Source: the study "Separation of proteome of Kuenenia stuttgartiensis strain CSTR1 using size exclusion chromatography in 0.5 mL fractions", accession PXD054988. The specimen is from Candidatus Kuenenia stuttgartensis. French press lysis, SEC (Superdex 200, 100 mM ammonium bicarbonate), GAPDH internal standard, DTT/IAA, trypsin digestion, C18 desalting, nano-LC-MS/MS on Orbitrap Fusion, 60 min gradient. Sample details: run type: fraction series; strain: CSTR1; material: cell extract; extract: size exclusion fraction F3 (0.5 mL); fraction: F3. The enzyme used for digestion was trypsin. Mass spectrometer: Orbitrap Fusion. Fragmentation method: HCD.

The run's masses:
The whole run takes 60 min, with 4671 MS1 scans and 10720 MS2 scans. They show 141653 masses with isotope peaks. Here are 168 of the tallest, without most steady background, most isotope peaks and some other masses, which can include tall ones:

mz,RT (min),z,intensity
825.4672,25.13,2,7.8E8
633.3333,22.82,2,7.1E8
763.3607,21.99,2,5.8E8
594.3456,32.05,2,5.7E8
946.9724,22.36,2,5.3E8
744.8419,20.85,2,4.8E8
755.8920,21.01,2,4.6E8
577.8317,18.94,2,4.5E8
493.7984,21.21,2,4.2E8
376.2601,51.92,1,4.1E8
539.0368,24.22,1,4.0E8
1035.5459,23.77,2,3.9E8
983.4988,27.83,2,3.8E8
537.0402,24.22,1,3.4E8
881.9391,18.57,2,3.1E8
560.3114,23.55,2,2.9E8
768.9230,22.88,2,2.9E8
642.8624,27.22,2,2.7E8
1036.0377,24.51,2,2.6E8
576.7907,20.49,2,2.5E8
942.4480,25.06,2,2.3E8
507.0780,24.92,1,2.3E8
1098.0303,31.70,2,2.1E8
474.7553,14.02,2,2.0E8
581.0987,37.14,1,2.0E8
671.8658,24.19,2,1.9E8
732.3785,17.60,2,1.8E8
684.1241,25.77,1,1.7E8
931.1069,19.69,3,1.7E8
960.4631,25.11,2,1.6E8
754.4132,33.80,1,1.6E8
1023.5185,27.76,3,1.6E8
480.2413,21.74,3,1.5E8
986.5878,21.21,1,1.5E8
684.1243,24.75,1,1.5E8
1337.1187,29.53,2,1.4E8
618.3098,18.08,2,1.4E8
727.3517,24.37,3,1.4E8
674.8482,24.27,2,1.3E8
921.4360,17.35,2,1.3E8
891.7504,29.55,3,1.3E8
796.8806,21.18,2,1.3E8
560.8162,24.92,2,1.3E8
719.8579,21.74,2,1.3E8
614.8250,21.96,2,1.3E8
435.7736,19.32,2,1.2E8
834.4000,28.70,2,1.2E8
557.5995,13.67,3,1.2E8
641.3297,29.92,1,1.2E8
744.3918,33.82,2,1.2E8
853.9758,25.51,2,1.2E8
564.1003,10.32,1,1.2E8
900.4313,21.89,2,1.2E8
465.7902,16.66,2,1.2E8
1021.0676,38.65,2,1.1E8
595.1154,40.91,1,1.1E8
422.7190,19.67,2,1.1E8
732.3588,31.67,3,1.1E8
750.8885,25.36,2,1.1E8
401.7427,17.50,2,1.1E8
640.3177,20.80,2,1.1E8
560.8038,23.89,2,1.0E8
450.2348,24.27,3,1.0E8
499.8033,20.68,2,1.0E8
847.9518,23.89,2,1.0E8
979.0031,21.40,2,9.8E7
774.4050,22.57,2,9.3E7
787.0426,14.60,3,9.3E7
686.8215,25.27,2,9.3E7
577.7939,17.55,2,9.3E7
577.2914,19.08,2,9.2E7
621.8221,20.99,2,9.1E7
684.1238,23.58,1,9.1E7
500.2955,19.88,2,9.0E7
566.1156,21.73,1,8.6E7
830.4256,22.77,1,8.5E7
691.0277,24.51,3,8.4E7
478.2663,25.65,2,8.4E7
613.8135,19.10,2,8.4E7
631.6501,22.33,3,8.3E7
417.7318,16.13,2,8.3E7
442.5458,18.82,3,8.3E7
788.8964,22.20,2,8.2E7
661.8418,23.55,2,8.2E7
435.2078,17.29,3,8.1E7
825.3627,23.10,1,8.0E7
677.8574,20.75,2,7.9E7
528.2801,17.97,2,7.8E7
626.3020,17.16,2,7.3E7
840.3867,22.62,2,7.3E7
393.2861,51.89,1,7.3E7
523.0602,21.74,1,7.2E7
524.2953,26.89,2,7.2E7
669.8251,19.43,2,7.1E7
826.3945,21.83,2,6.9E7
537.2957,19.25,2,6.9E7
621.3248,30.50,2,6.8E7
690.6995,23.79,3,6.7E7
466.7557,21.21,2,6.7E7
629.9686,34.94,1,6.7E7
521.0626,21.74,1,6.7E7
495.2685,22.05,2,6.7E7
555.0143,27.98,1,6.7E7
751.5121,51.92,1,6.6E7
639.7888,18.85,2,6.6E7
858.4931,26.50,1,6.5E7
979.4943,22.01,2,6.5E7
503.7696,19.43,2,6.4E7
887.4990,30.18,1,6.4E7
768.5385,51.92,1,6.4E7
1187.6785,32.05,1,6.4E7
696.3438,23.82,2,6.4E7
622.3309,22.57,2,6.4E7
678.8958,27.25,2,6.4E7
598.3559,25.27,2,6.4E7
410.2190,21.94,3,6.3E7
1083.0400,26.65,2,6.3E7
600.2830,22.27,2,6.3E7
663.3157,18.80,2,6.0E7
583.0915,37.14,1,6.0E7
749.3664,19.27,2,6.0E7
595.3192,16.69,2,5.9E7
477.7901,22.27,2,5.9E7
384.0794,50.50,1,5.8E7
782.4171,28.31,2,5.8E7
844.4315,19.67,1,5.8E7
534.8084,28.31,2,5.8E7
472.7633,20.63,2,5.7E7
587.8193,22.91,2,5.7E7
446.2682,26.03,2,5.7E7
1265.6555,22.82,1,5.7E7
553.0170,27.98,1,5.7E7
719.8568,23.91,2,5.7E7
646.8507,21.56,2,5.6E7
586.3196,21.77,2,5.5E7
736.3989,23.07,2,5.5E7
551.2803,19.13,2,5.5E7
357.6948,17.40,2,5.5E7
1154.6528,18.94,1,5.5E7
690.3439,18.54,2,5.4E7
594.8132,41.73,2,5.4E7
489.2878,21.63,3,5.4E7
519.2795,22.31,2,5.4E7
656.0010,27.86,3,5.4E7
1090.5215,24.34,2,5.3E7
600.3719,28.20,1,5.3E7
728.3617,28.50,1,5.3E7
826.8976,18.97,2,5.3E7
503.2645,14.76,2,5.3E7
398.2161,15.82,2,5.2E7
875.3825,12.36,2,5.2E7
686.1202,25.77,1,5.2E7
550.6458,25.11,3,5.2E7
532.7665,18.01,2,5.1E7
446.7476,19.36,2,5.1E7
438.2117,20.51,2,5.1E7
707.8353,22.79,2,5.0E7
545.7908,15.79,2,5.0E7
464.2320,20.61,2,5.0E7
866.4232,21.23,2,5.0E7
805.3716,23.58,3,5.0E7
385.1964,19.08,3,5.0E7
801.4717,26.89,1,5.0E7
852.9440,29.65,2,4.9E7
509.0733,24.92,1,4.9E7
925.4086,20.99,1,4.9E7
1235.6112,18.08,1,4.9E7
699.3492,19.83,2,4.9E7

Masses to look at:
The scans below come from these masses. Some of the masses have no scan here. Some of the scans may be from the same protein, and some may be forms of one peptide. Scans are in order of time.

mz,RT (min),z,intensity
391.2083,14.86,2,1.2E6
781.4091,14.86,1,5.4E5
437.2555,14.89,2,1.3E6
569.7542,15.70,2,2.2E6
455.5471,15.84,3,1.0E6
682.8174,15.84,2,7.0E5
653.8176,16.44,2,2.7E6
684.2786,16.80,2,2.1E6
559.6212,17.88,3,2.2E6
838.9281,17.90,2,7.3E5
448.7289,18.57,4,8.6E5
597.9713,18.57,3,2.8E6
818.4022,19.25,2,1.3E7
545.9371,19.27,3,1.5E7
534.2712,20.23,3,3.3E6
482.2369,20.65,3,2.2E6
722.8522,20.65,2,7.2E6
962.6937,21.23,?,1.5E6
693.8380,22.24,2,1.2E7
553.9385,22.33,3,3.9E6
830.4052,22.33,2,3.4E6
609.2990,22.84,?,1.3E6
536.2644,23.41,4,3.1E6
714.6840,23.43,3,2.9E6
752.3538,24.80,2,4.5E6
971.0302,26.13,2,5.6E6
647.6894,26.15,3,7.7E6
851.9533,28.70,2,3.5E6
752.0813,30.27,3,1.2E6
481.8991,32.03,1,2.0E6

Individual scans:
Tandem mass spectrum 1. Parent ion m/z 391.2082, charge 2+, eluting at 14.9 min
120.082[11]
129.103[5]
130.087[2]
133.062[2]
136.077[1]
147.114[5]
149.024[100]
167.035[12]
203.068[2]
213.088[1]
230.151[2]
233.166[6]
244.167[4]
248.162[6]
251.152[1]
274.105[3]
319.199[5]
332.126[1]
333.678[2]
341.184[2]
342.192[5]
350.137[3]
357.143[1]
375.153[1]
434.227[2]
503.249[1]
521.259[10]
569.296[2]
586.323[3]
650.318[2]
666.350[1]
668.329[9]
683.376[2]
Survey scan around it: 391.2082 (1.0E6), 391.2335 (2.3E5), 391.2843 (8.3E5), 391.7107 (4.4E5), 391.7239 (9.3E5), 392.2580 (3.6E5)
Interpretation: IFSDATK - near certain, 99%
Fragment ions: 147.114 [y1] | 248.162 [y2] | 319.199 [y3] | 434.227 [y4] | 521.259 [y5] | 668.329 [y6] | 129.103 [y1-H2O] | 130.087 [y1-NH3] | 230.151 [y2-H2O] | 503.249 [y5-H2O] | 650.318 [y6-H2O] | 233.166 [a2] | 274.105 [int SDA] | 332.126 [int FSD-H2O] | 350.137 [int FSD] | 375.153 [int SDAT] | 120.082 [immonium F]

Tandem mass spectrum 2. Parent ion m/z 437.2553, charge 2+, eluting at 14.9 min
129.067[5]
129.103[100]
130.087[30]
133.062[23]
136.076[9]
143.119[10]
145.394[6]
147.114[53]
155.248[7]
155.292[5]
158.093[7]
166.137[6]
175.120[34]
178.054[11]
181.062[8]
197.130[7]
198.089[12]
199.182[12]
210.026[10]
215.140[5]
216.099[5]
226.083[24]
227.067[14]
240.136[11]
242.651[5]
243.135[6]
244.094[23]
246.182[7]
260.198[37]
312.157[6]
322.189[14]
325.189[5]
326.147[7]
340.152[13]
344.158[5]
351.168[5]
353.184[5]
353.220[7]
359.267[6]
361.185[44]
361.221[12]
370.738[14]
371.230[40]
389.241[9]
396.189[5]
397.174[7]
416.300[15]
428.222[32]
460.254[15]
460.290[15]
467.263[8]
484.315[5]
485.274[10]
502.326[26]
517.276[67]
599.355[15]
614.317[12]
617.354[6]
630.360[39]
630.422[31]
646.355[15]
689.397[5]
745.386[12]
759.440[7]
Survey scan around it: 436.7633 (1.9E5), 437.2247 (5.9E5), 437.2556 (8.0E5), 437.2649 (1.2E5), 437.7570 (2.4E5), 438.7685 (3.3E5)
Interpretation: DQKLELK - very likely, 90%
Fragment ions: 147.114 [y1] | 260.198 [y2] | 389.241 [y3] | 502.326 [y4] | 630.422 [y5] | 244.094 [b2] | 485.274 [b4] | 614.317 [b5] | 129.103 [y1-H2O] | 130.087 [y1-NH3] | 371.230 [y3-H2O] | 484.315 [y4-H2O] | 370.738 [y6-H2O++] | 226.083 [b2-H2O] | 227.067 [b2-NH3] | 467.263 [b4-H2O] | 216.099 [a2]
Probable co-eluting peptide: QDLGVGER/2 at m/z 437.22, with 175.120 [y1] | 361.185 [y3] | 460.254 [y4] | 517.276 [y5] | 630.360 [y6] | 745.386 [y7]

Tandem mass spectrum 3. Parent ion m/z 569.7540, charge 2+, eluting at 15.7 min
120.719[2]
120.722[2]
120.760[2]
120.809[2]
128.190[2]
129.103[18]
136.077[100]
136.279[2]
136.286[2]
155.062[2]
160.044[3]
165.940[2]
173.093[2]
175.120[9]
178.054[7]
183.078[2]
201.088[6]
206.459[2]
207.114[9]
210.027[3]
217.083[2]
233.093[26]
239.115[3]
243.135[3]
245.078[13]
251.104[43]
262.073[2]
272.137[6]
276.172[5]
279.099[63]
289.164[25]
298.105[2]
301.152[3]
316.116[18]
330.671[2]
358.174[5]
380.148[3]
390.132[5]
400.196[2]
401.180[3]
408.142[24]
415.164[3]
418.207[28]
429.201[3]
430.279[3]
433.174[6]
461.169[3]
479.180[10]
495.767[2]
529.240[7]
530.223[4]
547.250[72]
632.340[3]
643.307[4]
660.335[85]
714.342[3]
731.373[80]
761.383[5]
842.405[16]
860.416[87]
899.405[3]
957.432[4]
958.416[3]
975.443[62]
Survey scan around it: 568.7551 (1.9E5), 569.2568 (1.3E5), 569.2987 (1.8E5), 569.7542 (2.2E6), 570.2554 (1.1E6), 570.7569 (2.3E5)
Interpretation: YDEALEENR - near certain, 99%
Fragment ions: 175.120 [y1] | 289.164 [y2] | 418.207 [y3] | 547.250 [y4] | 660.335 [y5] | 330.671 [y5++] | 731.373 [y6] | 860.416 [y7] | 975.443 [y8] | 279.099 [b2] | 408.142 [b3] | 479.180 [b4] | 272.137 [y2-NH3] | 400.196 [y3-H2O] | 401.180 [y3-NH3] | 529.240 [y4-H2O] | 530.223 [y4-NH3] | 643.307 [y5-NH3] | 714.342 [y6-NH3] | 842.405 [y7-H2O] | 957.432 [y8-H2O] | 958.416 [y8-NH3] | 390.132 [b3-H2O] | 461.169 [b4-H2O] | 251.104 [a2] | 380.148 [a3] | 173.093 [int EA-CO] | 183.078 [int EA-H2O] | 201.088 [int EA] | 217.083 [int DE-CO] | 243.135 [int LE] | 245.078 [int DE] | 298.105 [int DEA-H2O] | 316.116 [int DEA] | 429.201 [int DEAL] | 136.077 [immonium Y]

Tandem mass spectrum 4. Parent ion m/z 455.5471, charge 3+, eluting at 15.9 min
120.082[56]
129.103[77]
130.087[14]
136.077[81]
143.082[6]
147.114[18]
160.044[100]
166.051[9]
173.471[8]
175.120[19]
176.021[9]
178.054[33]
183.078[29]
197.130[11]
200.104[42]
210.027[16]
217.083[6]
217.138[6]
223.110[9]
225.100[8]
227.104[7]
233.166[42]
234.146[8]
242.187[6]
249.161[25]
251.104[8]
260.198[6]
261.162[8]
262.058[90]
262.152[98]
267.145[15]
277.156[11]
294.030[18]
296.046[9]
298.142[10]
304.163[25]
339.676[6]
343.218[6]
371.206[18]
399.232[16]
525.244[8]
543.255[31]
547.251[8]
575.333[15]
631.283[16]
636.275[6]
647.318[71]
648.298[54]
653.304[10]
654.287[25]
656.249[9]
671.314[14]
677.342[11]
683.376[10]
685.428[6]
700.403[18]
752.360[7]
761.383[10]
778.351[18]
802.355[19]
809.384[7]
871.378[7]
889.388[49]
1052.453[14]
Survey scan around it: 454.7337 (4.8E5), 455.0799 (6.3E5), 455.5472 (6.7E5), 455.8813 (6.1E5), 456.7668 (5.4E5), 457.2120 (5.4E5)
Interpretation: AQIYSMQGDHSK - near certain, 99%
Fragment ions: 147.114 [y1] | 234.146 [y2] | 371.206 [y3] | 543.255 [y5] | 671.314 [y6] | 802.355 [y7] | 889.388 [y8] | 1052.453 [y9] | 200.104 [b2] | 129.103 [y1-H2O] | 130.087 [y1-NH3] | 525.244 [y5-H2O] | 653.304 [y6-H2O] | 654.287 [y6-NH3] | 871.378 [y8-H2O] | 183.078 [b2-NH3] | 136.077 [immonium Y]

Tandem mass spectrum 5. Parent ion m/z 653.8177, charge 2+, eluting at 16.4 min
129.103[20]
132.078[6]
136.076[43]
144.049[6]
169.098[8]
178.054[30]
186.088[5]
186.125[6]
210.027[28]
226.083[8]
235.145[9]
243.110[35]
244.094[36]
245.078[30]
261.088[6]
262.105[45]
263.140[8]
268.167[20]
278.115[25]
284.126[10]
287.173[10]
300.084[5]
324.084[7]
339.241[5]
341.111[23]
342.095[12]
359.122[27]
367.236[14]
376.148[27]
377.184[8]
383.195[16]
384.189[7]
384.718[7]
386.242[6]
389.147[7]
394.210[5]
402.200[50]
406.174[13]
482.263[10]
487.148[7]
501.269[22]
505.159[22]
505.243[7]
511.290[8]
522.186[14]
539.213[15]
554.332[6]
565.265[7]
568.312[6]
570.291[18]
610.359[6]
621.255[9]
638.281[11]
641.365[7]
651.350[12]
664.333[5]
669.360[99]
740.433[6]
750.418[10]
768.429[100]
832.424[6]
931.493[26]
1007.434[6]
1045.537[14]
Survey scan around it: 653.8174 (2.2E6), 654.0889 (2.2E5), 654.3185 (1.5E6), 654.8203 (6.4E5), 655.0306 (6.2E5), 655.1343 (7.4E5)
Interpretation: TGKDPAVVYNQD - near certain, 99%
Fragment ions: 262.105 [y2] | 376.148 [y3] | 539.213 [y4] | 638.281 [y5] | 287.173 [b3] | 402.200 [b4] | 570.291 [b6] | 669.360 [b7] | 768.429 [b8] | 384.718 [b8++] | 931.493 [b9] | 1045.537 [b10] | 244.094 [y2-H2O] | 245.078 [y2-NH3] | 359.122 [y3-NH3] | 522.186 [y4-NH3] | 621.255 [y5-NH3] | 384.189 [b4-H2O] | 651.350 [b7-H2O] | 750.418 [b8-H2O] | 641.365 [a7] | 740.433 [a8] | 169.098 [int PA] | 186.125 [int GK] | 235.145 [int VY-CO] | 243.110 [int NQ] | 263.140 [int VY] | 268.167 [int PAV] | 278.115 [int YN] | 284.126 [int DPA] | 367.236 [int PAVV] | 377.184 [int VYN] | 383.195 [int DPAV] | 406.174 [int YNQ] | 505.243 [int VYNQ] | 136.076 [immonium Y]

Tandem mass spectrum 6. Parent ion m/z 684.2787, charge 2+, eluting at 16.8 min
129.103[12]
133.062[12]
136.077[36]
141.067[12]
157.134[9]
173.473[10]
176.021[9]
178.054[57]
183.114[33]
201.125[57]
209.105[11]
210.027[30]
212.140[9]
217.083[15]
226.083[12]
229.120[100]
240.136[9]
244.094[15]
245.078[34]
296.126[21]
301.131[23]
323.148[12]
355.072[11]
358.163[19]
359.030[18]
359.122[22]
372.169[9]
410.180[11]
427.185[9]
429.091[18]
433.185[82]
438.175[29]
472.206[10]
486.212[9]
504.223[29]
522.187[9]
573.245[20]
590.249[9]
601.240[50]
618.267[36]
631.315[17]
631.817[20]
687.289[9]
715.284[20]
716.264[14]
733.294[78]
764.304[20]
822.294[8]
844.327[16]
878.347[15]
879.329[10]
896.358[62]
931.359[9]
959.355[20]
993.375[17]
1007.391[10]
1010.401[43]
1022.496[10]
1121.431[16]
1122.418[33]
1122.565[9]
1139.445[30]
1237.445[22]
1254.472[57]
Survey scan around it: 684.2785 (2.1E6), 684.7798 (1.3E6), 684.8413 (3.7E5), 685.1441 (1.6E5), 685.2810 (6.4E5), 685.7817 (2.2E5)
Interpretation: IDENYDNAHYN - near certain, 99%
Fragment ions: 133.062 [y1] | 296.126 [y2] | 433.185 [y3] | 504.223 [y4] | 618.267 [y5] | 733.294 [y6] | 896.358 [y7] | 1010.401 [y8] | 1139.445 [y9] | 1254.472 [y10] | 229.120 [b2] | 358.163 [b3] | 472.206 [b4] | 486.212 [y4-H2O] | 601.240 [y5-NH3] | 715.284 [y6-H2O] | 716.264 [y6-NH3] | 878.347 [y7-H2O] | 879.329 [y7-NH3] | 993.375 [y8-NH3] | 1121.431 [y9-H2O] | 1122.418 [y9-NH3] | 1237.445 [y10-NH3] | 201.125 [a2] | 209.105 [int AH] | 217.083 [int DE-CO] | 226.083 [int EN-H2O] | 244.094 [int EN] | 245.078 [int DE] | 301.131 [int HY] | 323.148 [int NAH] | 359.122 [int DEN] | 372.169 [int AHY] | 438.175 [int DNAH] | 522.187 [int DENY] | 136.077 [immonium Y]

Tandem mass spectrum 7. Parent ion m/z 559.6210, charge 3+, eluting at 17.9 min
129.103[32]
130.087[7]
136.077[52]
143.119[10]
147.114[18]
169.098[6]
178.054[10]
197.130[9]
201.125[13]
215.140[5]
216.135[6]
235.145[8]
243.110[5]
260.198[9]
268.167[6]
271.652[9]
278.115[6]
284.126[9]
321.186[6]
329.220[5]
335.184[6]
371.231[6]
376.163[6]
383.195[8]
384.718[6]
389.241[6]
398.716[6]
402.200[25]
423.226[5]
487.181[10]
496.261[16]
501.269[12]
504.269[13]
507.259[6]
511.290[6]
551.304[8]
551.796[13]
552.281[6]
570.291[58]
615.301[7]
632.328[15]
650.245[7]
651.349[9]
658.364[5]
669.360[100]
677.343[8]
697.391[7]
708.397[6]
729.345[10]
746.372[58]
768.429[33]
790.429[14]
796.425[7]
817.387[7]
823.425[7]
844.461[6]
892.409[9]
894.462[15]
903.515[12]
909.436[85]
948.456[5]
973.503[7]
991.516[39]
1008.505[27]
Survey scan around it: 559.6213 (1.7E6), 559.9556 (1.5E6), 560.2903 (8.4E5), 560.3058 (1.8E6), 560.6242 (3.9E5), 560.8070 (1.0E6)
Compared with scan 5, the neutral mass is about 370.22 Da heavier. Shared peaks include scan 5's b4, b6, b7, b8 and b8++. Moved by the same mass: that scan's y2 to 632.328 (y5 here), y3 to 746.372 (y6 here), y4 to 909.436 (y7 here), y5 to 1008.505 (y8 here).
Interpretation: TGKDPAVVYNQDEIK - near certain, 99%
Fragment ions: 147.114 [y1] | 260.198 [y2] | 389.241 [y3] | 504.269 [y4] | 632.328 [y5] | 746.372 [y6] | 909.436 [y7] | 1008.505 [y8] | 402.200 [b4] | 570.291 [b6] | 669.360 [b7] | 335.184 [b7++] | 768.429 [b8] | 384.718 [b8++] | 129.103 [y1-H2O] | 130.087 [y1-NH3] | 371.231 [y3-H2O] | 615.301 [y5-NH3] | 729.345 [y6-NH3] | 892.409 [y7-NH3] | 552.281 [b6-H2O] | 651.349 [b7-H2O] | 169.098 [int PA] | 243.110 [int NQ] | 268.167 [int PAV] | 278.115 [int YN] | 284.126 [int DPA] | 383.195 [int DPAV] | 487.181 [int NQDE] | 136.077 [immonium Y]
Probable co-eluting peptide: KPADTALFEK/2 at m/z 560.31, with 423.226 [y3] | 697.391 [b7] | 708.397 [y6] | 823.425 [y7] | 844.461 [b8] | 894.462 [y8] | 973.503 [b9] | 991.516 [y9]

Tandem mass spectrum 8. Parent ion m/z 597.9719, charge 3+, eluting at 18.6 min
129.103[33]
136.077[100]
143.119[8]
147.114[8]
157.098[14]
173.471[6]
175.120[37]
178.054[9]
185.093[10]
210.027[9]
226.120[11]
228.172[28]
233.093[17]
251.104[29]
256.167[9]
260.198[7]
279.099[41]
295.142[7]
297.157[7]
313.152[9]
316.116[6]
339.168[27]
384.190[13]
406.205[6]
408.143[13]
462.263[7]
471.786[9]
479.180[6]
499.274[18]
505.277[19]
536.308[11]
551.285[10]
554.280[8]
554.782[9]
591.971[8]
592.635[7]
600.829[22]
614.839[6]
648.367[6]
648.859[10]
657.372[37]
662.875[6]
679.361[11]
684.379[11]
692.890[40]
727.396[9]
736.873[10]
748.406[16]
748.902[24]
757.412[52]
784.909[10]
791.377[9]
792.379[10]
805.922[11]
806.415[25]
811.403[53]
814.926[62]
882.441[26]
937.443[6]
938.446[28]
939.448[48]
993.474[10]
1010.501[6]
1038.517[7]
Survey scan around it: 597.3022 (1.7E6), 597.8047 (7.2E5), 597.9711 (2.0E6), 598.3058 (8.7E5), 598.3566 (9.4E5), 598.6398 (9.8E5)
Compared with scan 3, the neutral mass is about 653.40 Da heavier. Shared peaks include that scan's b2, b3, b4 and y1. Moved by the same mass, divided by the ion's charge: scan 3's y5++ to 657.372 (y10++ here).
Interpretation: YDEALEENREVLRR - near certain, 99%
Fragment ions: 175.120 [y1] | 471.786 [y7++] | 536.308 [y8++] | 600.829 [y9++] | 657.372 [y10++] | 692.890 [y11++] | 462.263 [y11+++] | 757.412 [y12++] | 505.277 [y12+++] | 814.926 [y13++] | 279.099 [b2] | 408.143 [b3] | 479.180 [b4] | 648.367 [y10-H2O++] | 648.859 [y10-NH3++] | 684.379 [y11-NH3++] | 748.406 [y12-H2O++] | 748.902 [y12-NH3++] | 805.922 [y13-H2O++] | 806.415 [y13-NH3++] | 251.104 [a2] | 591.971 [parent-H2O+++] | 316.116 [int DEA] | 136.077 [immonium Y]

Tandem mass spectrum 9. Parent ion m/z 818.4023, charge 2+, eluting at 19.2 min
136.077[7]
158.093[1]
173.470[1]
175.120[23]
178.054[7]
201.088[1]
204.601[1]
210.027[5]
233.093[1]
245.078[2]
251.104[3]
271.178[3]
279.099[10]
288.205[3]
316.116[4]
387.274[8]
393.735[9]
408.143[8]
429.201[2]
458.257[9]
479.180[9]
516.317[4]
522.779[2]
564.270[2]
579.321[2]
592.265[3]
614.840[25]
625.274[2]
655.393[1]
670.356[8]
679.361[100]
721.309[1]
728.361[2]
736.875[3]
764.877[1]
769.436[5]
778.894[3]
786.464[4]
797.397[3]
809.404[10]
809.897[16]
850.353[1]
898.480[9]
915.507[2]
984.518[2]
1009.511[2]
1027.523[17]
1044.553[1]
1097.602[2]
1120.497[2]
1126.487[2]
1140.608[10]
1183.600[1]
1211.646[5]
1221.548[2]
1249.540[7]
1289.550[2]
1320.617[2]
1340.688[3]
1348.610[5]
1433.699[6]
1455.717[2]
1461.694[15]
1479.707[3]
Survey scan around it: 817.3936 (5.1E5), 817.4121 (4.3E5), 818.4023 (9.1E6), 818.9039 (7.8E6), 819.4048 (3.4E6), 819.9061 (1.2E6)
Against scan 8, the neutral mass is about 156.10 Da lighter. Shared peaks include scan 8's b2, b3, b4 and y1. Shifted by that mass, divided by the ion's charge: scan 8's y7++ to 393.735 (y6++ here), y8++ to 458.257 (y7++ here), y9++ to 522.779 (y8++ here), y10++ to 579.321 (y9++ here), y11++ to 614.840 (y10++ here).
Interpretation: YDEALEENREVLR - near certain, 99%
Fragment ions: 175.120 [y1] | 288.205 [y2] | 387.274 [y3] | 516.317 [y4] | 786.464 [y6] | 393.735 [y6++] | 915.507 [y7] | 458.257 [y7++] | 1044.553 [y8] | 522.779 [y8++] | 579.321 [y9++] | 614.840 [y10++] | 679.361 [y11++] | 736.875 [y12++] | 279.099 [b2] | 408.143 [b3] | 479.180 [b4] | 592.265 [b5] | 721.309 [b6] | 850.353 [b7] | 1120.497 [b9] | 1249.540 [b10] | 625.274 [b10++] | 1348.610 [b11] | 1461.694 [b12] | 158.093 [y1-NH3] | 271.178 [y2-NH3] | 655.393 [y5-NH3] | 769.436 [y6-NH3] | 898.480 [y7-NH3] | 1027.523 [y8-NH3] | 1140.608 [y9-NH3] | 1211.646 [y10-NH3] | 1340.688 [y11-NH3] | 670.356 [y11-H2O++] | 1455.717 [y12-NH3] | 728.361 [y12-NH3++] | 251.104 [a2] | 564.270 [a5] | 1221.548 [a10] | 1320.617 [a11] | 1433.699 [a12] | 809.404 [parent-H2O++] | 809.897 [parent-NH3++] | 201.088 [int EA] | 245.078 [int DE] | 316.116 [int DEA] | 429.201 [int DEAL] | 136.077 [immonium Y]

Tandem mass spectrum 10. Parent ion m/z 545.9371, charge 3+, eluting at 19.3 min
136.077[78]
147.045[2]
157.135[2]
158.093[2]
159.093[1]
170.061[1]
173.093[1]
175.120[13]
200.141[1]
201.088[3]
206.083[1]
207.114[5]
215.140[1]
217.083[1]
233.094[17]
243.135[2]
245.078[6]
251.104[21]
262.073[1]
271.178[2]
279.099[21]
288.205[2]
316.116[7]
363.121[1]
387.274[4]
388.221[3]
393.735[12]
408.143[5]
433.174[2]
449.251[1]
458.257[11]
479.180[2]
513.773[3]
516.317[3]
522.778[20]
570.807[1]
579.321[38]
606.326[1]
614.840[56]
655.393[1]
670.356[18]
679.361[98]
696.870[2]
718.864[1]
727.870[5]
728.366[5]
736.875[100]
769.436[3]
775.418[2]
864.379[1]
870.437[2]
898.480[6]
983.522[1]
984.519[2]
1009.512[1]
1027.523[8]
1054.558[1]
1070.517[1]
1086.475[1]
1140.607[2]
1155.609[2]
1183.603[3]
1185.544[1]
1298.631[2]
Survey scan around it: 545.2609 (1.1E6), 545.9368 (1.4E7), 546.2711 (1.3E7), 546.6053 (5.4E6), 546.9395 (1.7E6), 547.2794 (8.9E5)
The same neutral mass as scan 9, at another charge and at about the same time. The peaks in common include scan 9's y4, y6++, y7++, y8++, y9++, y10++, y11++ and y12++.
Interpretation: YDEALEENREVLR - near certain, 99%
Fragment ions: 175.120 [y1] | 288.205 [y2] | 387.274 [y3] | 516.317 [y4] | 393.735 [y6++] | 458.257 [y7++] | 522.778 [y8++] | 579.321 [y9++] | 614.840 [y10++] | 679.361 [y11++] | 736.875 [y12++] | 279.099 [b2] | 408.143 [b3] | 479.180 [b4] | 158.093 [y1-NH3] | 271.178 [y2-NH3] | 655.393 [y5-NH3] | 769.436 [y6-NH3] | 898.480 [y7-NH3] | 449.251 [y7-H2O++] | 1027.523 [y8-NH3] | 513.773 [y8-H2O++] | 1140.607 [y9-NH3] | 570.807 [y9-NH3++] | 606.326 [y10-NH3++] | 670.356 [y11-H2O++] | 727.870 [y12-H2O++] | 728.366 [y12-NH3++] | 251.104 [a2] | 173.093 [int EA-CO] | 201.088 [int EA] | 215.140 [int LE-CO] | 217.083 [int DE-CO] | 243.135 [int LE] | 245.078 [int DE] | 316.116 [int DEA] | 136.077 [immonium Y]

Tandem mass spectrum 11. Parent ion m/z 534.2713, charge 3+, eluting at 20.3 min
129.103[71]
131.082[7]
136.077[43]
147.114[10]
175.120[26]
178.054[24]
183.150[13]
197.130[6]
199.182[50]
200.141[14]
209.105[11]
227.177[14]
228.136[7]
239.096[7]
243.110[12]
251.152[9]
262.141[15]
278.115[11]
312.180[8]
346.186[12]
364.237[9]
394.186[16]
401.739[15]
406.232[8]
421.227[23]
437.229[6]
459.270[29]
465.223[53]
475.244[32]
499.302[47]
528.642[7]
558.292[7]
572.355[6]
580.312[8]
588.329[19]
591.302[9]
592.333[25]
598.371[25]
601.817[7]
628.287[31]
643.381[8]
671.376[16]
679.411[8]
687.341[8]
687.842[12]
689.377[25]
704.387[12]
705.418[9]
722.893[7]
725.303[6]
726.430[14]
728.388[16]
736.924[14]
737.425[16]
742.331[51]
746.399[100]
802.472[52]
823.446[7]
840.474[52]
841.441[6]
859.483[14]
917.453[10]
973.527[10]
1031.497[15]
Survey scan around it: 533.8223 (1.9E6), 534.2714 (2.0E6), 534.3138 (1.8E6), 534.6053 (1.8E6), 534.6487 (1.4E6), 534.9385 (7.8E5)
Interpretation: HANAAYNIGTIYHR - near certain, 99%
Fragment ions: 175.120 [y1] | 312.180 [y2] | 475.244 [y3] | 588.329 [y4] | 689.377 [y5] | 746.399 [y6] | 859.483 [y7] | 973.527 [y8] | 209.105 [b2] | 394.186 [b4] | 465.223 [b5] | 628.287 [b6] | 742.331 [b7] | 728.388 [y6-H2O] | 725.303 [b7-NH3] | 437.229 [a5] | 136.077 [immonium Y]

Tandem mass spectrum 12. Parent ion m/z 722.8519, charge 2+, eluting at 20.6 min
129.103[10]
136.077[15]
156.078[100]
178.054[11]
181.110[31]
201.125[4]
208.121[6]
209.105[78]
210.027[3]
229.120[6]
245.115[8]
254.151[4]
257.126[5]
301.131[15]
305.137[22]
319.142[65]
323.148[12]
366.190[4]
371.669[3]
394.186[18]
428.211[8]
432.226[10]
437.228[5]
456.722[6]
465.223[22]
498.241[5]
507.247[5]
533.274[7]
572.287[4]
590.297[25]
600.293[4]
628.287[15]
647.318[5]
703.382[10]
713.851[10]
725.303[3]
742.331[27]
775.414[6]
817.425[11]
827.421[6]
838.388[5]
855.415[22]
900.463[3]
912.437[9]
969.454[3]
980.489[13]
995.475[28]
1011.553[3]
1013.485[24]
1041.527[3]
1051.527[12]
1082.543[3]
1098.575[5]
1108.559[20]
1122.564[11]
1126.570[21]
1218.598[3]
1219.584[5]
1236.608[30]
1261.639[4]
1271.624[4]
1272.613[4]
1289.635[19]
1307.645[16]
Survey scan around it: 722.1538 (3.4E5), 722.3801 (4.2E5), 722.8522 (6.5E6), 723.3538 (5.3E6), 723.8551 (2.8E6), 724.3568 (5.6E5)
Compared with scan 11, this peptide measures about 156.10 Da lighter. Shared peaks include that scan's b2, b4, b5, b6 and b7. Moved by the same mass: that scan's y2 to 156.078 (y1 here), y3 to 319.142 (y2 here), y4 to 432.226 (y3 here), y5 to 533.274 (y4 here), y6 to 590.297 (y5 here).
Interpretation: HANAAYNIGTIYH - near certain, 99%
Fragment ions: 156.078 [y1] | 319.142 [y2] | 432.226 [y3] | 533.274 [y4] | 590.297 [y5] | 703.382 [y6] | 817.425 [y7] | 980.489 [y8] | 1051.527 [y9] | 1122.564 [y10] | 1236.608 [y11] | 1307.645 [y12] | 209.105 [b2] | 323.148 [b3] | 394.186 [b4] | 465.223 [b5] | 628.287 [b6] | 742.331 [b7] | 371.669 [b7++] | 855.415 [b8] | 428.211 [b8++] | 912.437 [b9] | 456.722 [b9++] | 1013.485 [b10] | 507.247 [b10++] | 1126.570 [b11] | 1289.635 [b12] | 301.131 [y2-H2O] | 572.287 [y5-H2O] | 1218.598 [y11-H2O] | 1219.584 [y11-NH3] | 305.137 [b3-H2O] | 725.303 [b7-NH3] | 838.388 [b8-NH3] | 995.475 [b10-H2O] | 498.241 [b10-H2O++] | 1108.559 [b11-H2O] | 1271.624 [b12-H2O] | 1272.613 [b12-NH3] | 181.110 [a2] | 366.190 [a4] | 437.228 [a5] | 600.293 [a6] | 827.421 [a8] | 1098.575 [a11] | 1261.639 [a12] | 713.851 [parent-H2O++] | 257.126 [int ANA] | 136.077 [immonium Y]

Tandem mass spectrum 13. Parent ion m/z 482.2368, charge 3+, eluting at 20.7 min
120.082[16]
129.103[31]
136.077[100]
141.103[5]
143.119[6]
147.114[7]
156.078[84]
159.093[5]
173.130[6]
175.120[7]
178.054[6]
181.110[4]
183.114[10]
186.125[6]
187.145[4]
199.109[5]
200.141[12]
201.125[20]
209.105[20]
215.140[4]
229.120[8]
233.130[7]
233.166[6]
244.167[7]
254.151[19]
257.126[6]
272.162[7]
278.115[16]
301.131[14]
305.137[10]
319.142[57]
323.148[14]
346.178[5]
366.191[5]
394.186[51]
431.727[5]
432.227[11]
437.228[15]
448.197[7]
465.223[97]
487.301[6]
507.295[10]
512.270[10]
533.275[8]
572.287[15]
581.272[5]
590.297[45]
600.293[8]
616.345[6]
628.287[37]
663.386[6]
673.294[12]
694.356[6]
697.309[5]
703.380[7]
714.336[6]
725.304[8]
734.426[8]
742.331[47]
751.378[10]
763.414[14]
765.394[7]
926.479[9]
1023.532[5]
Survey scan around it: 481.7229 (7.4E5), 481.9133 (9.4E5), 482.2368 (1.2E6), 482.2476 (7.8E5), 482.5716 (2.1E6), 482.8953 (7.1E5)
The same neutral mass as scan 12, at another charge and at about the same time. The peaks in common include that scan's b6, b7, y1, y2, y3, y4, y5 and y6.
Interpretation: HANAAYNIGTIYH - near certain, 99%
Fragment ions: 156.078 [y1] | 319.142 [y2] | 432.227 [y3] | 533.275 [y4] | 590.297 [y5] | 703.380 [y6] | 209.105 [b2] | 323.148 [b3] | 394.186 [b4] | 465.223 [b5] | 628.287 [b6] | 742.331 [b7] | 301.131 [y2-H2O] | 572.287 [y5-H2O] | 305.137 [b3-H2O] | 448.197 [b5-NH3] | 725.304 [b7-NH3] | 181.110 [a2] | 366.191 [a4] | 437.228 [a5] | 600.293 [a6] | 714.336 [a7] | 187.145 [int TI-CO] | 215.140 [int TI] | 254.151 [int IGT-H2O] | 257.126 [int ANA] | 272.162 [int IGT] | 278.115 [int YN] | 136.077 [immonium Y]

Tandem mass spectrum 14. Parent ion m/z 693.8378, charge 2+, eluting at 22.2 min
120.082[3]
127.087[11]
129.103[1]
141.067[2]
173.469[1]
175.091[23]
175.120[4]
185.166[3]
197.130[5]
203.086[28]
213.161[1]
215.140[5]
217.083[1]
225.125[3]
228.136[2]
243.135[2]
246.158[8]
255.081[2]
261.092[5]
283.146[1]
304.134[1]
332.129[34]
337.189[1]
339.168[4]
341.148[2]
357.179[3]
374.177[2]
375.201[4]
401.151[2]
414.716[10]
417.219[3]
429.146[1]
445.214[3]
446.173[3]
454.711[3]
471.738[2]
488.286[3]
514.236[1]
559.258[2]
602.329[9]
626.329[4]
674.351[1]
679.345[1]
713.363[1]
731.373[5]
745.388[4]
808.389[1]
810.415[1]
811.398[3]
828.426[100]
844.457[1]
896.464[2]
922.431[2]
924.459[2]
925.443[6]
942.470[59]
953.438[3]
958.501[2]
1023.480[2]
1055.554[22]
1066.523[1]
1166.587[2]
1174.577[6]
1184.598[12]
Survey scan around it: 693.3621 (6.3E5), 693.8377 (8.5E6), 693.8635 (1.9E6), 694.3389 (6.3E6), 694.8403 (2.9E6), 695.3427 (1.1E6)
Interpretation: AMEINPENIEAR - near certain, 99%
Fragment ions: 175.120 [y1] | 246.158 [y2] | 375.201 [y3] | 488.286 [y4] | 602.329 [y5] | 731.373 [y6] | 828.426 [y7] | 414.716 [y7++] | 942.470 [y8] | 471.738 [y8++] | 1055.554 [y9] | 1184.598 [y10] | 203.086 [b2] | 332.129 [b3] | 445.214 [b4] | 559.258 [b5] | 713.363 [y6-H2O] | 810.415 [y7-H2O] | 811.398 [y7-NH3] | 924.459 [y8-H2O] | 925.443 [y8-NH3] | 1166.587 [y10-H2O] | 175.091 [a2] | 304.134 [a3] | 417.219 [a4] | 215.140 [int EI-CO] | 225.125 [int EI-H2O] | 228.136 [int IN] | 243.135 [int EI] | 261.092 [int ME] | 339.168 [int EIN-H2O] | 341.148 [int NPE] | 357.179 [int EIN] | 374.177 [int MEI]

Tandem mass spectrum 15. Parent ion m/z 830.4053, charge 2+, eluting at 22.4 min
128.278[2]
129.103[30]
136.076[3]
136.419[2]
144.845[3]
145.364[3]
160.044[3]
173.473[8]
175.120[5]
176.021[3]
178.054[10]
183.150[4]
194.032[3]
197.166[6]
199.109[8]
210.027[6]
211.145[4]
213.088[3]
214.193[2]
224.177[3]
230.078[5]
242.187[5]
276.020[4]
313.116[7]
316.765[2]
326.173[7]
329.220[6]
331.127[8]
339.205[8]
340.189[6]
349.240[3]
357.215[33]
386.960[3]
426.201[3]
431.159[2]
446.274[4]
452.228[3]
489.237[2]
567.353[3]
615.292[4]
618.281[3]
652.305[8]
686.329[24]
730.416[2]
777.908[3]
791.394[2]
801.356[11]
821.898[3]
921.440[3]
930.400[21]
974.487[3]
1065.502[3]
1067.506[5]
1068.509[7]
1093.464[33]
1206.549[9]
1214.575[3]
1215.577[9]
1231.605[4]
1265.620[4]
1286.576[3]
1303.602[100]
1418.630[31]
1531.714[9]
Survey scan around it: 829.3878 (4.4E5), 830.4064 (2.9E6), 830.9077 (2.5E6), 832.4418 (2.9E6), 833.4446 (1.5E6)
Interpretation: KIDPLYEDAYYNR - near certain, 99%
Fragment ions: 175.120 [y1] | 452.228 [y3] | 615.292 [y4] | 686.329 [y5] | 801.356 [y6] | 930.400 [y7] | 1093.464 [y8] | 1206.549 [y9] | 1303.602 [y10] | 652.305 [y10++] | 1418.630 [y11] | 1531.714 [y12] | 242.187 [b2] | 357.215 [b3] | 567.353 [b5] | 730.416 [b6] | 974.487 [b8] | 1286.576 [y10-NH3] | 224.177 [b2-H2O] | 339.205 [b3-H2O] | 340.189 [b3-NH3] | 214.193 [a2] | 329.220 [a3] | 821.898 [parent-NH3++] | 183.150 [int PL-CO] | 211.145 [int PL] | 213.088 [int DP] | 326.173 [int IDP] | 489.237 [int DPLY] | 618.281 [int PLYED] | 136.076 [immonium Y]

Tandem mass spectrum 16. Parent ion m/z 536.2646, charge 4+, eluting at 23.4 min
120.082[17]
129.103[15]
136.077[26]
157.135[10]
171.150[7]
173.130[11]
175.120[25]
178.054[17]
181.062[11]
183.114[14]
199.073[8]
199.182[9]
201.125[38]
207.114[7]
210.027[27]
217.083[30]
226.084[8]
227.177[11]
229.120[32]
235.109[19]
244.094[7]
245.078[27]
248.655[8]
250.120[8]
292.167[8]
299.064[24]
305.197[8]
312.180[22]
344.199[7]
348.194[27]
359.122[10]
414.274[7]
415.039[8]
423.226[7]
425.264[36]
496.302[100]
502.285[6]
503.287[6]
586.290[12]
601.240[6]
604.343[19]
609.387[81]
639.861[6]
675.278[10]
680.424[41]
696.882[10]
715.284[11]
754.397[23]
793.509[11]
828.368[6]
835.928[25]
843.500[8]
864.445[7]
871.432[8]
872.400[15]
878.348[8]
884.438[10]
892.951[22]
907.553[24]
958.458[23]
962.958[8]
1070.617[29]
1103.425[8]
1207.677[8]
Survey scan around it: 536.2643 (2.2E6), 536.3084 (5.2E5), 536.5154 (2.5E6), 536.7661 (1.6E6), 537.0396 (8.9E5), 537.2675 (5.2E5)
Relative to scan 6, the neutral mass is about 774.49 Da heavier. Recurring here: scan 6's b2. Shifted by that mass: scan 6's y1 to 907.553 (y8 here), y2 to 1070.617 (y9 here), y3 to 1207.677 (y10 here).
Interpretation: IDENYDNAHYNLAIALHR - near certain, 99%
Fragment ions: 175.120 [y1] | 312.180 [y2] | 425.264 [y3] | 496.302 [y4] | 248.655 [y4++] | 609.387 [y5] | 305.197 [y5++] | 680.424 [y6] | 793.509 [y7] | 907.553 [y8] | 1070.617 [y9] | 1207.677 [y10] | 604.343 [y10++] | 639.861 [y11++] | 696.882 [y12++] | 754.397 [y13++] | 835.928 [y14++] | 892.951 [y15++] | 229.120 [b2] | 675.278 [b11++] | 884.438 [y15-NH3++] | 201.125 [a2] | 217.083 [int DE-CO] | 226.084 [int EN-H2O] | 244.094 [int EN] | 245.078 [int DE] | 359.122 [int DEN] | 136.077 [immonium Y]

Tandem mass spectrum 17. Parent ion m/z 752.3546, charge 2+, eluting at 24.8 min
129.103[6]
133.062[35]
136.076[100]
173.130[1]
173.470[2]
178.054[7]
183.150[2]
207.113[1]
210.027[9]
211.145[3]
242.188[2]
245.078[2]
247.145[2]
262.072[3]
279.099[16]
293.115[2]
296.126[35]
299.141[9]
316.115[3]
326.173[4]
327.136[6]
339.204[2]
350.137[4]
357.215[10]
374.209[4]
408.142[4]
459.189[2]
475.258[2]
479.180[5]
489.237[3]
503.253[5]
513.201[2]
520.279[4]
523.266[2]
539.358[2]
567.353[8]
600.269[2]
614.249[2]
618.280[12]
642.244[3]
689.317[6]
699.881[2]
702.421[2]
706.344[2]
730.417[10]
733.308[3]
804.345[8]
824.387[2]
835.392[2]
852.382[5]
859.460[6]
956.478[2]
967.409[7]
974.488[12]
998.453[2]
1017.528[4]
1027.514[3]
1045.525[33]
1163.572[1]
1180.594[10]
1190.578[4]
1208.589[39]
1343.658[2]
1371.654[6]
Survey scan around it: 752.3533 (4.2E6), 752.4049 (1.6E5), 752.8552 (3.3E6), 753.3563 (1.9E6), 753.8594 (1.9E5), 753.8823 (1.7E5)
Relative to scan 15, the neutral mass is about 156.10 Da lighter. The peaks in common include scan 15's b2, b3, b5, b6 and b8. Moved by the same mass: scan 15's y3 to 296.126 (y2 here), y4 to 459.189 (y3 here).
Interpretation: KIDPLYEDAYYN - near certain, 99%
Fragment ions: 133.062 [y1] | 296.126 [y2] | 459.189 [y3] | 242.188 [b2] | 357.215 [b3] | 567.353 [b5] | 730.417 [b6] | 859.460 [b7] | 974.488 [b8] | 1045.525 [b9] | 523.266 [b9++] | 1208.589 [b10] | 1371.654 [b11] | 279.099 [y2-NH3] | 513.201 [y4-NH3] | 339.204 [b3-H2O] | 956.478 [b8-H2O] | 1027.514 [b9-H2O] | 1190.578 [b10-H2O] | 539.358 [a5] | 702.421 [a6] | 1017.528 [a9] | 1180.594 [a10] | 1343.658 [a11] | 183.150 [int PL-CO] | 211.145 [int PL] | 245.078 [int ED] | 293.115 [int YE] | 299.141 [int YY-CO] | 316.115 [int EDA] | 326.173 [int IDP] | 327.136 [int YY] | 350.137 [int DAY] | 374.209 [int PLY] | 408.142 [int YED] | 479.180 [int YEDA] | 489.237 [int DPLY] | 503.253 [int PLYE] | 618.280 [int PLYED] | 689.317 [int PLYEDA] | 136.076 [immonium Y]

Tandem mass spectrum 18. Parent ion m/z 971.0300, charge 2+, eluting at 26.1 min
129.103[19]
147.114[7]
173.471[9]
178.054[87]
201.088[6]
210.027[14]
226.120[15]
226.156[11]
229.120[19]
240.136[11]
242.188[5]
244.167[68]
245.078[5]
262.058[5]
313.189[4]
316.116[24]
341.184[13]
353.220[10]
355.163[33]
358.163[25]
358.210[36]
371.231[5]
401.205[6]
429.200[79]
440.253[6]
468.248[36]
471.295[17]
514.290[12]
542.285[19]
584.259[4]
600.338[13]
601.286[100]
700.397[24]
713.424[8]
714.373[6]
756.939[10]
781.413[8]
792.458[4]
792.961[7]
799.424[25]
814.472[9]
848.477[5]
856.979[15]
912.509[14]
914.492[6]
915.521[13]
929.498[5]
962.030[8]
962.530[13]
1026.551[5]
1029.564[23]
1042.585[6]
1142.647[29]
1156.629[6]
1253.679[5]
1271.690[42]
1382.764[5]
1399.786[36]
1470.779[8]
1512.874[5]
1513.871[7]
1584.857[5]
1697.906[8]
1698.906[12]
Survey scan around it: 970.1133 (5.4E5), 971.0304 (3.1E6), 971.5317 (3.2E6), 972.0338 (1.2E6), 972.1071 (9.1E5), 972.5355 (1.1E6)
Interpretation: IDEAIKELNTTLEINPK - near certain, 99%
Fragment ions: 147.114 [y1] | 244.167 [y2] | 358.210 [y3] | 471.295 [y4] | 600.338 [y5] | 713.424 [y6] | 814.472 [y7] | 915.521 [y8] | 1029.564 [y9] | 1142.647 [y10] | 1271.690 [y11] | 1399.786 [y12] | 700.397 [y12++] | 1512.874 [y13] | 756.939 [y13++] | 792.458 [y14++] | 856.979 [y15++] | 914.492 [y16++] | 229.120 [b2] | 358.163 [b3] | 429.200 [b4] | 542.285 [b5] | 799.424 [b7] | 912.509 [b8] | 1026.551 [b9] | 1470.779 [b13] | 1697.906 [b15] | 129.103 [y1-H2O] | 226.156 [y2-H2O] | 341.184 [y3-NH3] | 1253.679 [y11-H2O] | 1382.764 [y12-NH3] | 781.413 [b7-H2O] | 401.205 [a4] | 514.290 [a5] | 962.030 [parent-H2O++] | 962.530 [parent-NH3++] | 201.088 [int EA] | 242.188 [int IK] | 245.078 [int DE] | 316.116 [int DEA] | 353.220 [int IKE-H2O] | 371.231 [int IKE] | 792.961 [y14++ iso1] | 1513.871 [y13 iso1] | 1698.906 [b15 iso1]

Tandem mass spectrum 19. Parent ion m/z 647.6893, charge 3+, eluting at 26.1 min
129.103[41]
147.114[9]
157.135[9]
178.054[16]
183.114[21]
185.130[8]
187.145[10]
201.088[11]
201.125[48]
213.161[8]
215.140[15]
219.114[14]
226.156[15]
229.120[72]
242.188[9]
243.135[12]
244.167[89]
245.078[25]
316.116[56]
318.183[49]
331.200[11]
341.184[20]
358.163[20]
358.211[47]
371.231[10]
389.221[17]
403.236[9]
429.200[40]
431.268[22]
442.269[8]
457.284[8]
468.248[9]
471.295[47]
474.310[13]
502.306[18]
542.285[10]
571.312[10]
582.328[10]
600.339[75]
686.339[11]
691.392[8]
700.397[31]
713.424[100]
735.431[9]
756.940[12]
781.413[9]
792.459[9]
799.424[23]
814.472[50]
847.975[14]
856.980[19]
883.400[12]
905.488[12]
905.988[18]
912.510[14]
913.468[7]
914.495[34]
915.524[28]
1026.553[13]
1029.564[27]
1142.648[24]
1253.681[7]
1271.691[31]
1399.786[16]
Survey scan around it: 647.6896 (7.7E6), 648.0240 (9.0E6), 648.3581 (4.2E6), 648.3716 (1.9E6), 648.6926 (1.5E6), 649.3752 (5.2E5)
Same neutral mass as scan 18, at another charge and at about the same time. The peaks in common include scan 18's y10, y11, y12, y12++, y13++, y14++, y15++ and y16++.
Interpretation: IDEAIKELNTTLEINPK - near certain, 99%
Fragment ions: 147.114 [y1] | 244.167 [y2] | 358.211 [y3] | 471.295 [y4] | 600.339 [y5] | 713.424 [y6] | 814.472 [y7] | 915.524 [y8] | 1029.564 [y9] | 1142.648 [y10] | 1271.691 [y11] | 1399.786 [y12] | 700.397 [y12++] | 756.940 [y13++] | 792.459 [y14++] | 856.980 [y15++] | 914.495 [y16++] | 229.120 [b2] | 358.163 [b3] | 429.200 [b4] | 542.285 [b5] | 799.424 [b7] | 912.510 [b8] | 1026.553 [b9] | 129.103 [y1-H2O] | 226.156 [y2-H2O] | 341.184 [y3-NH3] | 582.328 [y5-H2O] | 1253.681 [y11-H2O] | 691.392 [y12-H2O++] | 847.975 [y15-H2O++] | 905.488 [y16-H2O++] | 905.988 [y16-NH3++] | 781.413 [b7-H2O] | 201.125 [a2] | 157.135 [int AI-CO] | 185.130 [int AI] | 187.145 [int TL-CO] | 201.088 [int EA] | 215.140 [int TL] | 242.188 [int IK] | 243.135 [int EL] | 245.078 [int DE] | 316.116 [int DEA] | 371.231 [int IKE] | 442.269 [int EAIK]

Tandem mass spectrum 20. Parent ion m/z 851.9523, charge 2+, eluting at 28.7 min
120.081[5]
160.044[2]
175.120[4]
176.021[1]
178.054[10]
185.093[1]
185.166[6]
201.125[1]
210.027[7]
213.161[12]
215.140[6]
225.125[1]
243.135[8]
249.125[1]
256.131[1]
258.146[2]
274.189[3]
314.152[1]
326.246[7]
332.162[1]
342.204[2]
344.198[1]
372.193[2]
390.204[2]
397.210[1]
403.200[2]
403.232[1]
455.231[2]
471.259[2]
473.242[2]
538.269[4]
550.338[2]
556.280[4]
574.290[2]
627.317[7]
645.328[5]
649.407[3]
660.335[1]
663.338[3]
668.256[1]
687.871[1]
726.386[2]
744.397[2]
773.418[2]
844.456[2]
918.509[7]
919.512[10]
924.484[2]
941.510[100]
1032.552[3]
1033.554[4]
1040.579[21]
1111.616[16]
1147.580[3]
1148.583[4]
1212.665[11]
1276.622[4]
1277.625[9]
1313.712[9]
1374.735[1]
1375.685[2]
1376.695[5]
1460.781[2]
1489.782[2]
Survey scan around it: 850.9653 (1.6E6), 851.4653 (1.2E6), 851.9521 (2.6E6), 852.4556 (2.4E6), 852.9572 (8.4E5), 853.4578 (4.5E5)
Interpretation: ELFTTAVPALQEEVR - near certain, 99%
Fragment ions: 175.120 [y1] | 274.189 [y2] | 403.232 [y3] | 660.335 [y5] | 773.418 [y6] | 844.456 [y7] | 941.510 [y8] | 471.259 [y8++] | 1040.579 [y9] | 1111.616 [y10] | 1212.665 [y11] | 1313.712 [y12] | 1460.781 [y13] | 243.135 [b2] | 390.204 [b3] | 663.338 [b6] | 924.484 [y8-NH3] | 225.125 [b2-H2O] | 372.193 [b3-H2O] | 473.242 [b4-H2O] | 574.290 [b5-H2O] | 645.328 [b6-H2O] | 744.397 [b7-H2O] | 215.140 [a2] | 249.125 [int FT] | 120.081 [immonium F]

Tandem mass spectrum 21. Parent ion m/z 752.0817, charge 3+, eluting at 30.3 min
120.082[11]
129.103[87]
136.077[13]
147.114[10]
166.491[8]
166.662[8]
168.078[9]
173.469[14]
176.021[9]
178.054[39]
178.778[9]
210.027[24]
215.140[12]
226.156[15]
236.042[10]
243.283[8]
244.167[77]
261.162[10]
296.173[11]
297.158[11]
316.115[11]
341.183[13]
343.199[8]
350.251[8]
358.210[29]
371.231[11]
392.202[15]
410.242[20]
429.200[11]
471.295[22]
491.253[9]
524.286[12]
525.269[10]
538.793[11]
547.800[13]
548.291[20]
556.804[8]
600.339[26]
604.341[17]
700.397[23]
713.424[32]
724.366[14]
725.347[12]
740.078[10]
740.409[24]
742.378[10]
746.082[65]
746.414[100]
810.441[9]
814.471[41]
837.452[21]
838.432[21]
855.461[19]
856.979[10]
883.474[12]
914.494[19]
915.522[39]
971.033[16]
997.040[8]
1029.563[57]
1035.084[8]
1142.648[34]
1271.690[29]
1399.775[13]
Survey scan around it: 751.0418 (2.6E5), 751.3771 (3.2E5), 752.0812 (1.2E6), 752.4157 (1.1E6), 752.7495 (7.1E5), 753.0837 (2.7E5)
Relative to scan 19, the neutral mass is about 313.18 Da heavier. Shared peaks include that scan's y8, y9, y10, y11, y12, y12++, y15++ and y16++. Shifted by that mass: that scan's b4 to 742.378 (b7 here), b5 to 855.461 (b8 here).
Interpretation: QGKIDEAIKELNTTLEINPK - near certain, 99%
Fragment ions: 147.114 [y1] | 244.167 [y2] | 358.210 [y3] | 471.295 [y4] | 600.339 [y5] | 713.424 [y6] | 814.471 [y7] | 915.522 [y8] | 1029.563 [y9] | 1142.648 [y10] | 1271.690 [y11] | 1399.775 [y12] | 700.397 [y12++] | 856.979 [y15++] | 914.494 [y16++] | 971.033 [y17++] | 1035.084 [y18++] | 742.378 [b7] | 855.461 [b8] | 556.804 [b10++] | 129.103 [y1-H2O] | 226.156 [y2-H2O] | 341.183 [y3-NH3] | 168.078 [b2-H2O] | 296.173 [b3-H2O] | 297.158 [b3-NH3] | 410.242 [b4-NH3] | 524.286 [b5-H2O] | 525.269 [b5-NH3] | 724.366 [b7-H2O] | 725.347 [b7-NH3] | 837.452 [b8-H2O] | 838.432 [b8-NH3] | 547.800 [b10-H2O++] | 548.291 [b10-NH3++] | 604.341 [b11-H2O++] | 883.474 [b16-H2O++] | 997.040 [b18-H2O++] | 746.082 [parent-H2O+++] | 746.414 [parent-NH3+++] | 215.140 [int TL] | 316.115 [int DEA] | 371.231 [int IKE] | 429.200 [int IDEA]

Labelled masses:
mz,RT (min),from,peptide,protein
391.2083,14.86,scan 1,IFSDATK,Uncharacterized protein (Q1PW29)
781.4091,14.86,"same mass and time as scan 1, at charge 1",IFSDATK,Uncharacterized protein (Q1PW29)
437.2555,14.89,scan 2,DQKLELK,Uncharacterized protein (Q1PW29)
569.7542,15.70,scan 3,YDEALEENR,Uncharacterized protein (Q1PW29)
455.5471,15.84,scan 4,AQIYSMQGDHSK,Uncharacterized protein (Q1PW29)
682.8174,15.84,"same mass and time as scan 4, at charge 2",AQIYSMQGDHSK,Uncharacterized protein (Q1PW29)
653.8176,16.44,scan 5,TGKDPAVVYNQD,Uncharacterized protein (Q1PW29)
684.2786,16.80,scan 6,IDENYDNAHYN,Uncharacterized protein (Q1PW29)
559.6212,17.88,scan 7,TGKDPAVVYNQDEIK,Uncharacterized protein (Q1PW29)
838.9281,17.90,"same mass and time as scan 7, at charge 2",TGKDPAVVYNQDEIK,Uncharacterized protein (Q1PW29)
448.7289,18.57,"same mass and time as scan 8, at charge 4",YDEALEENREVLRR,Uncharacterized protein (Q1PW29)
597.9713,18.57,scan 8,YDEALEENREVLRR,Uncharacterized protein (Q1PW29)
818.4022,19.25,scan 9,YDEALEENREVLR,Uncharacterized protein (Q1PW29)
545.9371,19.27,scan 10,YDEALEENREVLR,Uncharacterized protein (Q1PW29)
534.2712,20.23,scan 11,HANAAYNIGTIYHR,Uncharacterized protein (Q1PW29)
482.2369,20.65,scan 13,HANAAYNIGTIYH,Uncharacterized protein (Q1PW29)
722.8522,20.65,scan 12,HANAAYNIGTIYH,Uncharacterized protein (Q1PW29)
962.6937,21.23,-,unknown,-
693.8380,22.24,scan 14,AMEINPENIEAR,Uncharacterized protein (Q1PW29)
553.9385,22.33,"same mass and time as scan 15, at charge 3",KIDPLYEDAYYNR,Uncharacterized protein (Q1PW29)
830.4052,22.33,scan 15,KIDPLYEDAYYNR,Uncharacterized protein (Q1PW29)
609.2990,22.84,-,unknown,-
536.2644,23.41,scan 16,IDENYDNAHYNLAIALHR,Uncharacterized protein (Q1PW29)
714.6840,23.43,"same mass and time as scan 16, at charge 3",IDENYDNAHYNLAIALHR,Uncharacterized protein (Q1PW29)
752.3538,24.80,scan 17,KIDPLYEDAYYN,Uncharacterized protein (Q1PW29)
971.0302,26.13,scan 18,IDEAIKELNTTLEINPK,Uncharacterized protein (Q1PW29)
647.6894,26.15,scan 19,IDEAIKELNTTLEINPK,Uncharacterized protein (Q1PW29)
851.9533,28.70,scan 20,ELFTTAVPALQEEVR,Uncharacterized protein (Q1PW29)
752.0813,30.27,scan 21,QGKIDEAIKELNTTLEINPK,Uncharacterized protein (Q1PW29)
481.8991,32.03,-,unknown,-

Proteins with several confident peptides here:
- Scans 1, 2, 3, 4, 5, 6, 7, 8, 9, 10, 11, 12, 13, 14, 15, 16, 17, 18, 19, 20 and 21: 18 peptides of Uncharacterized protein (kustc0695, Q1PW29, Kuenenia stuttgartiensis). These scans cover residues 212-256, 284-295, 308-321, 325-338, 355-379 and 395-431 of its 433 residues.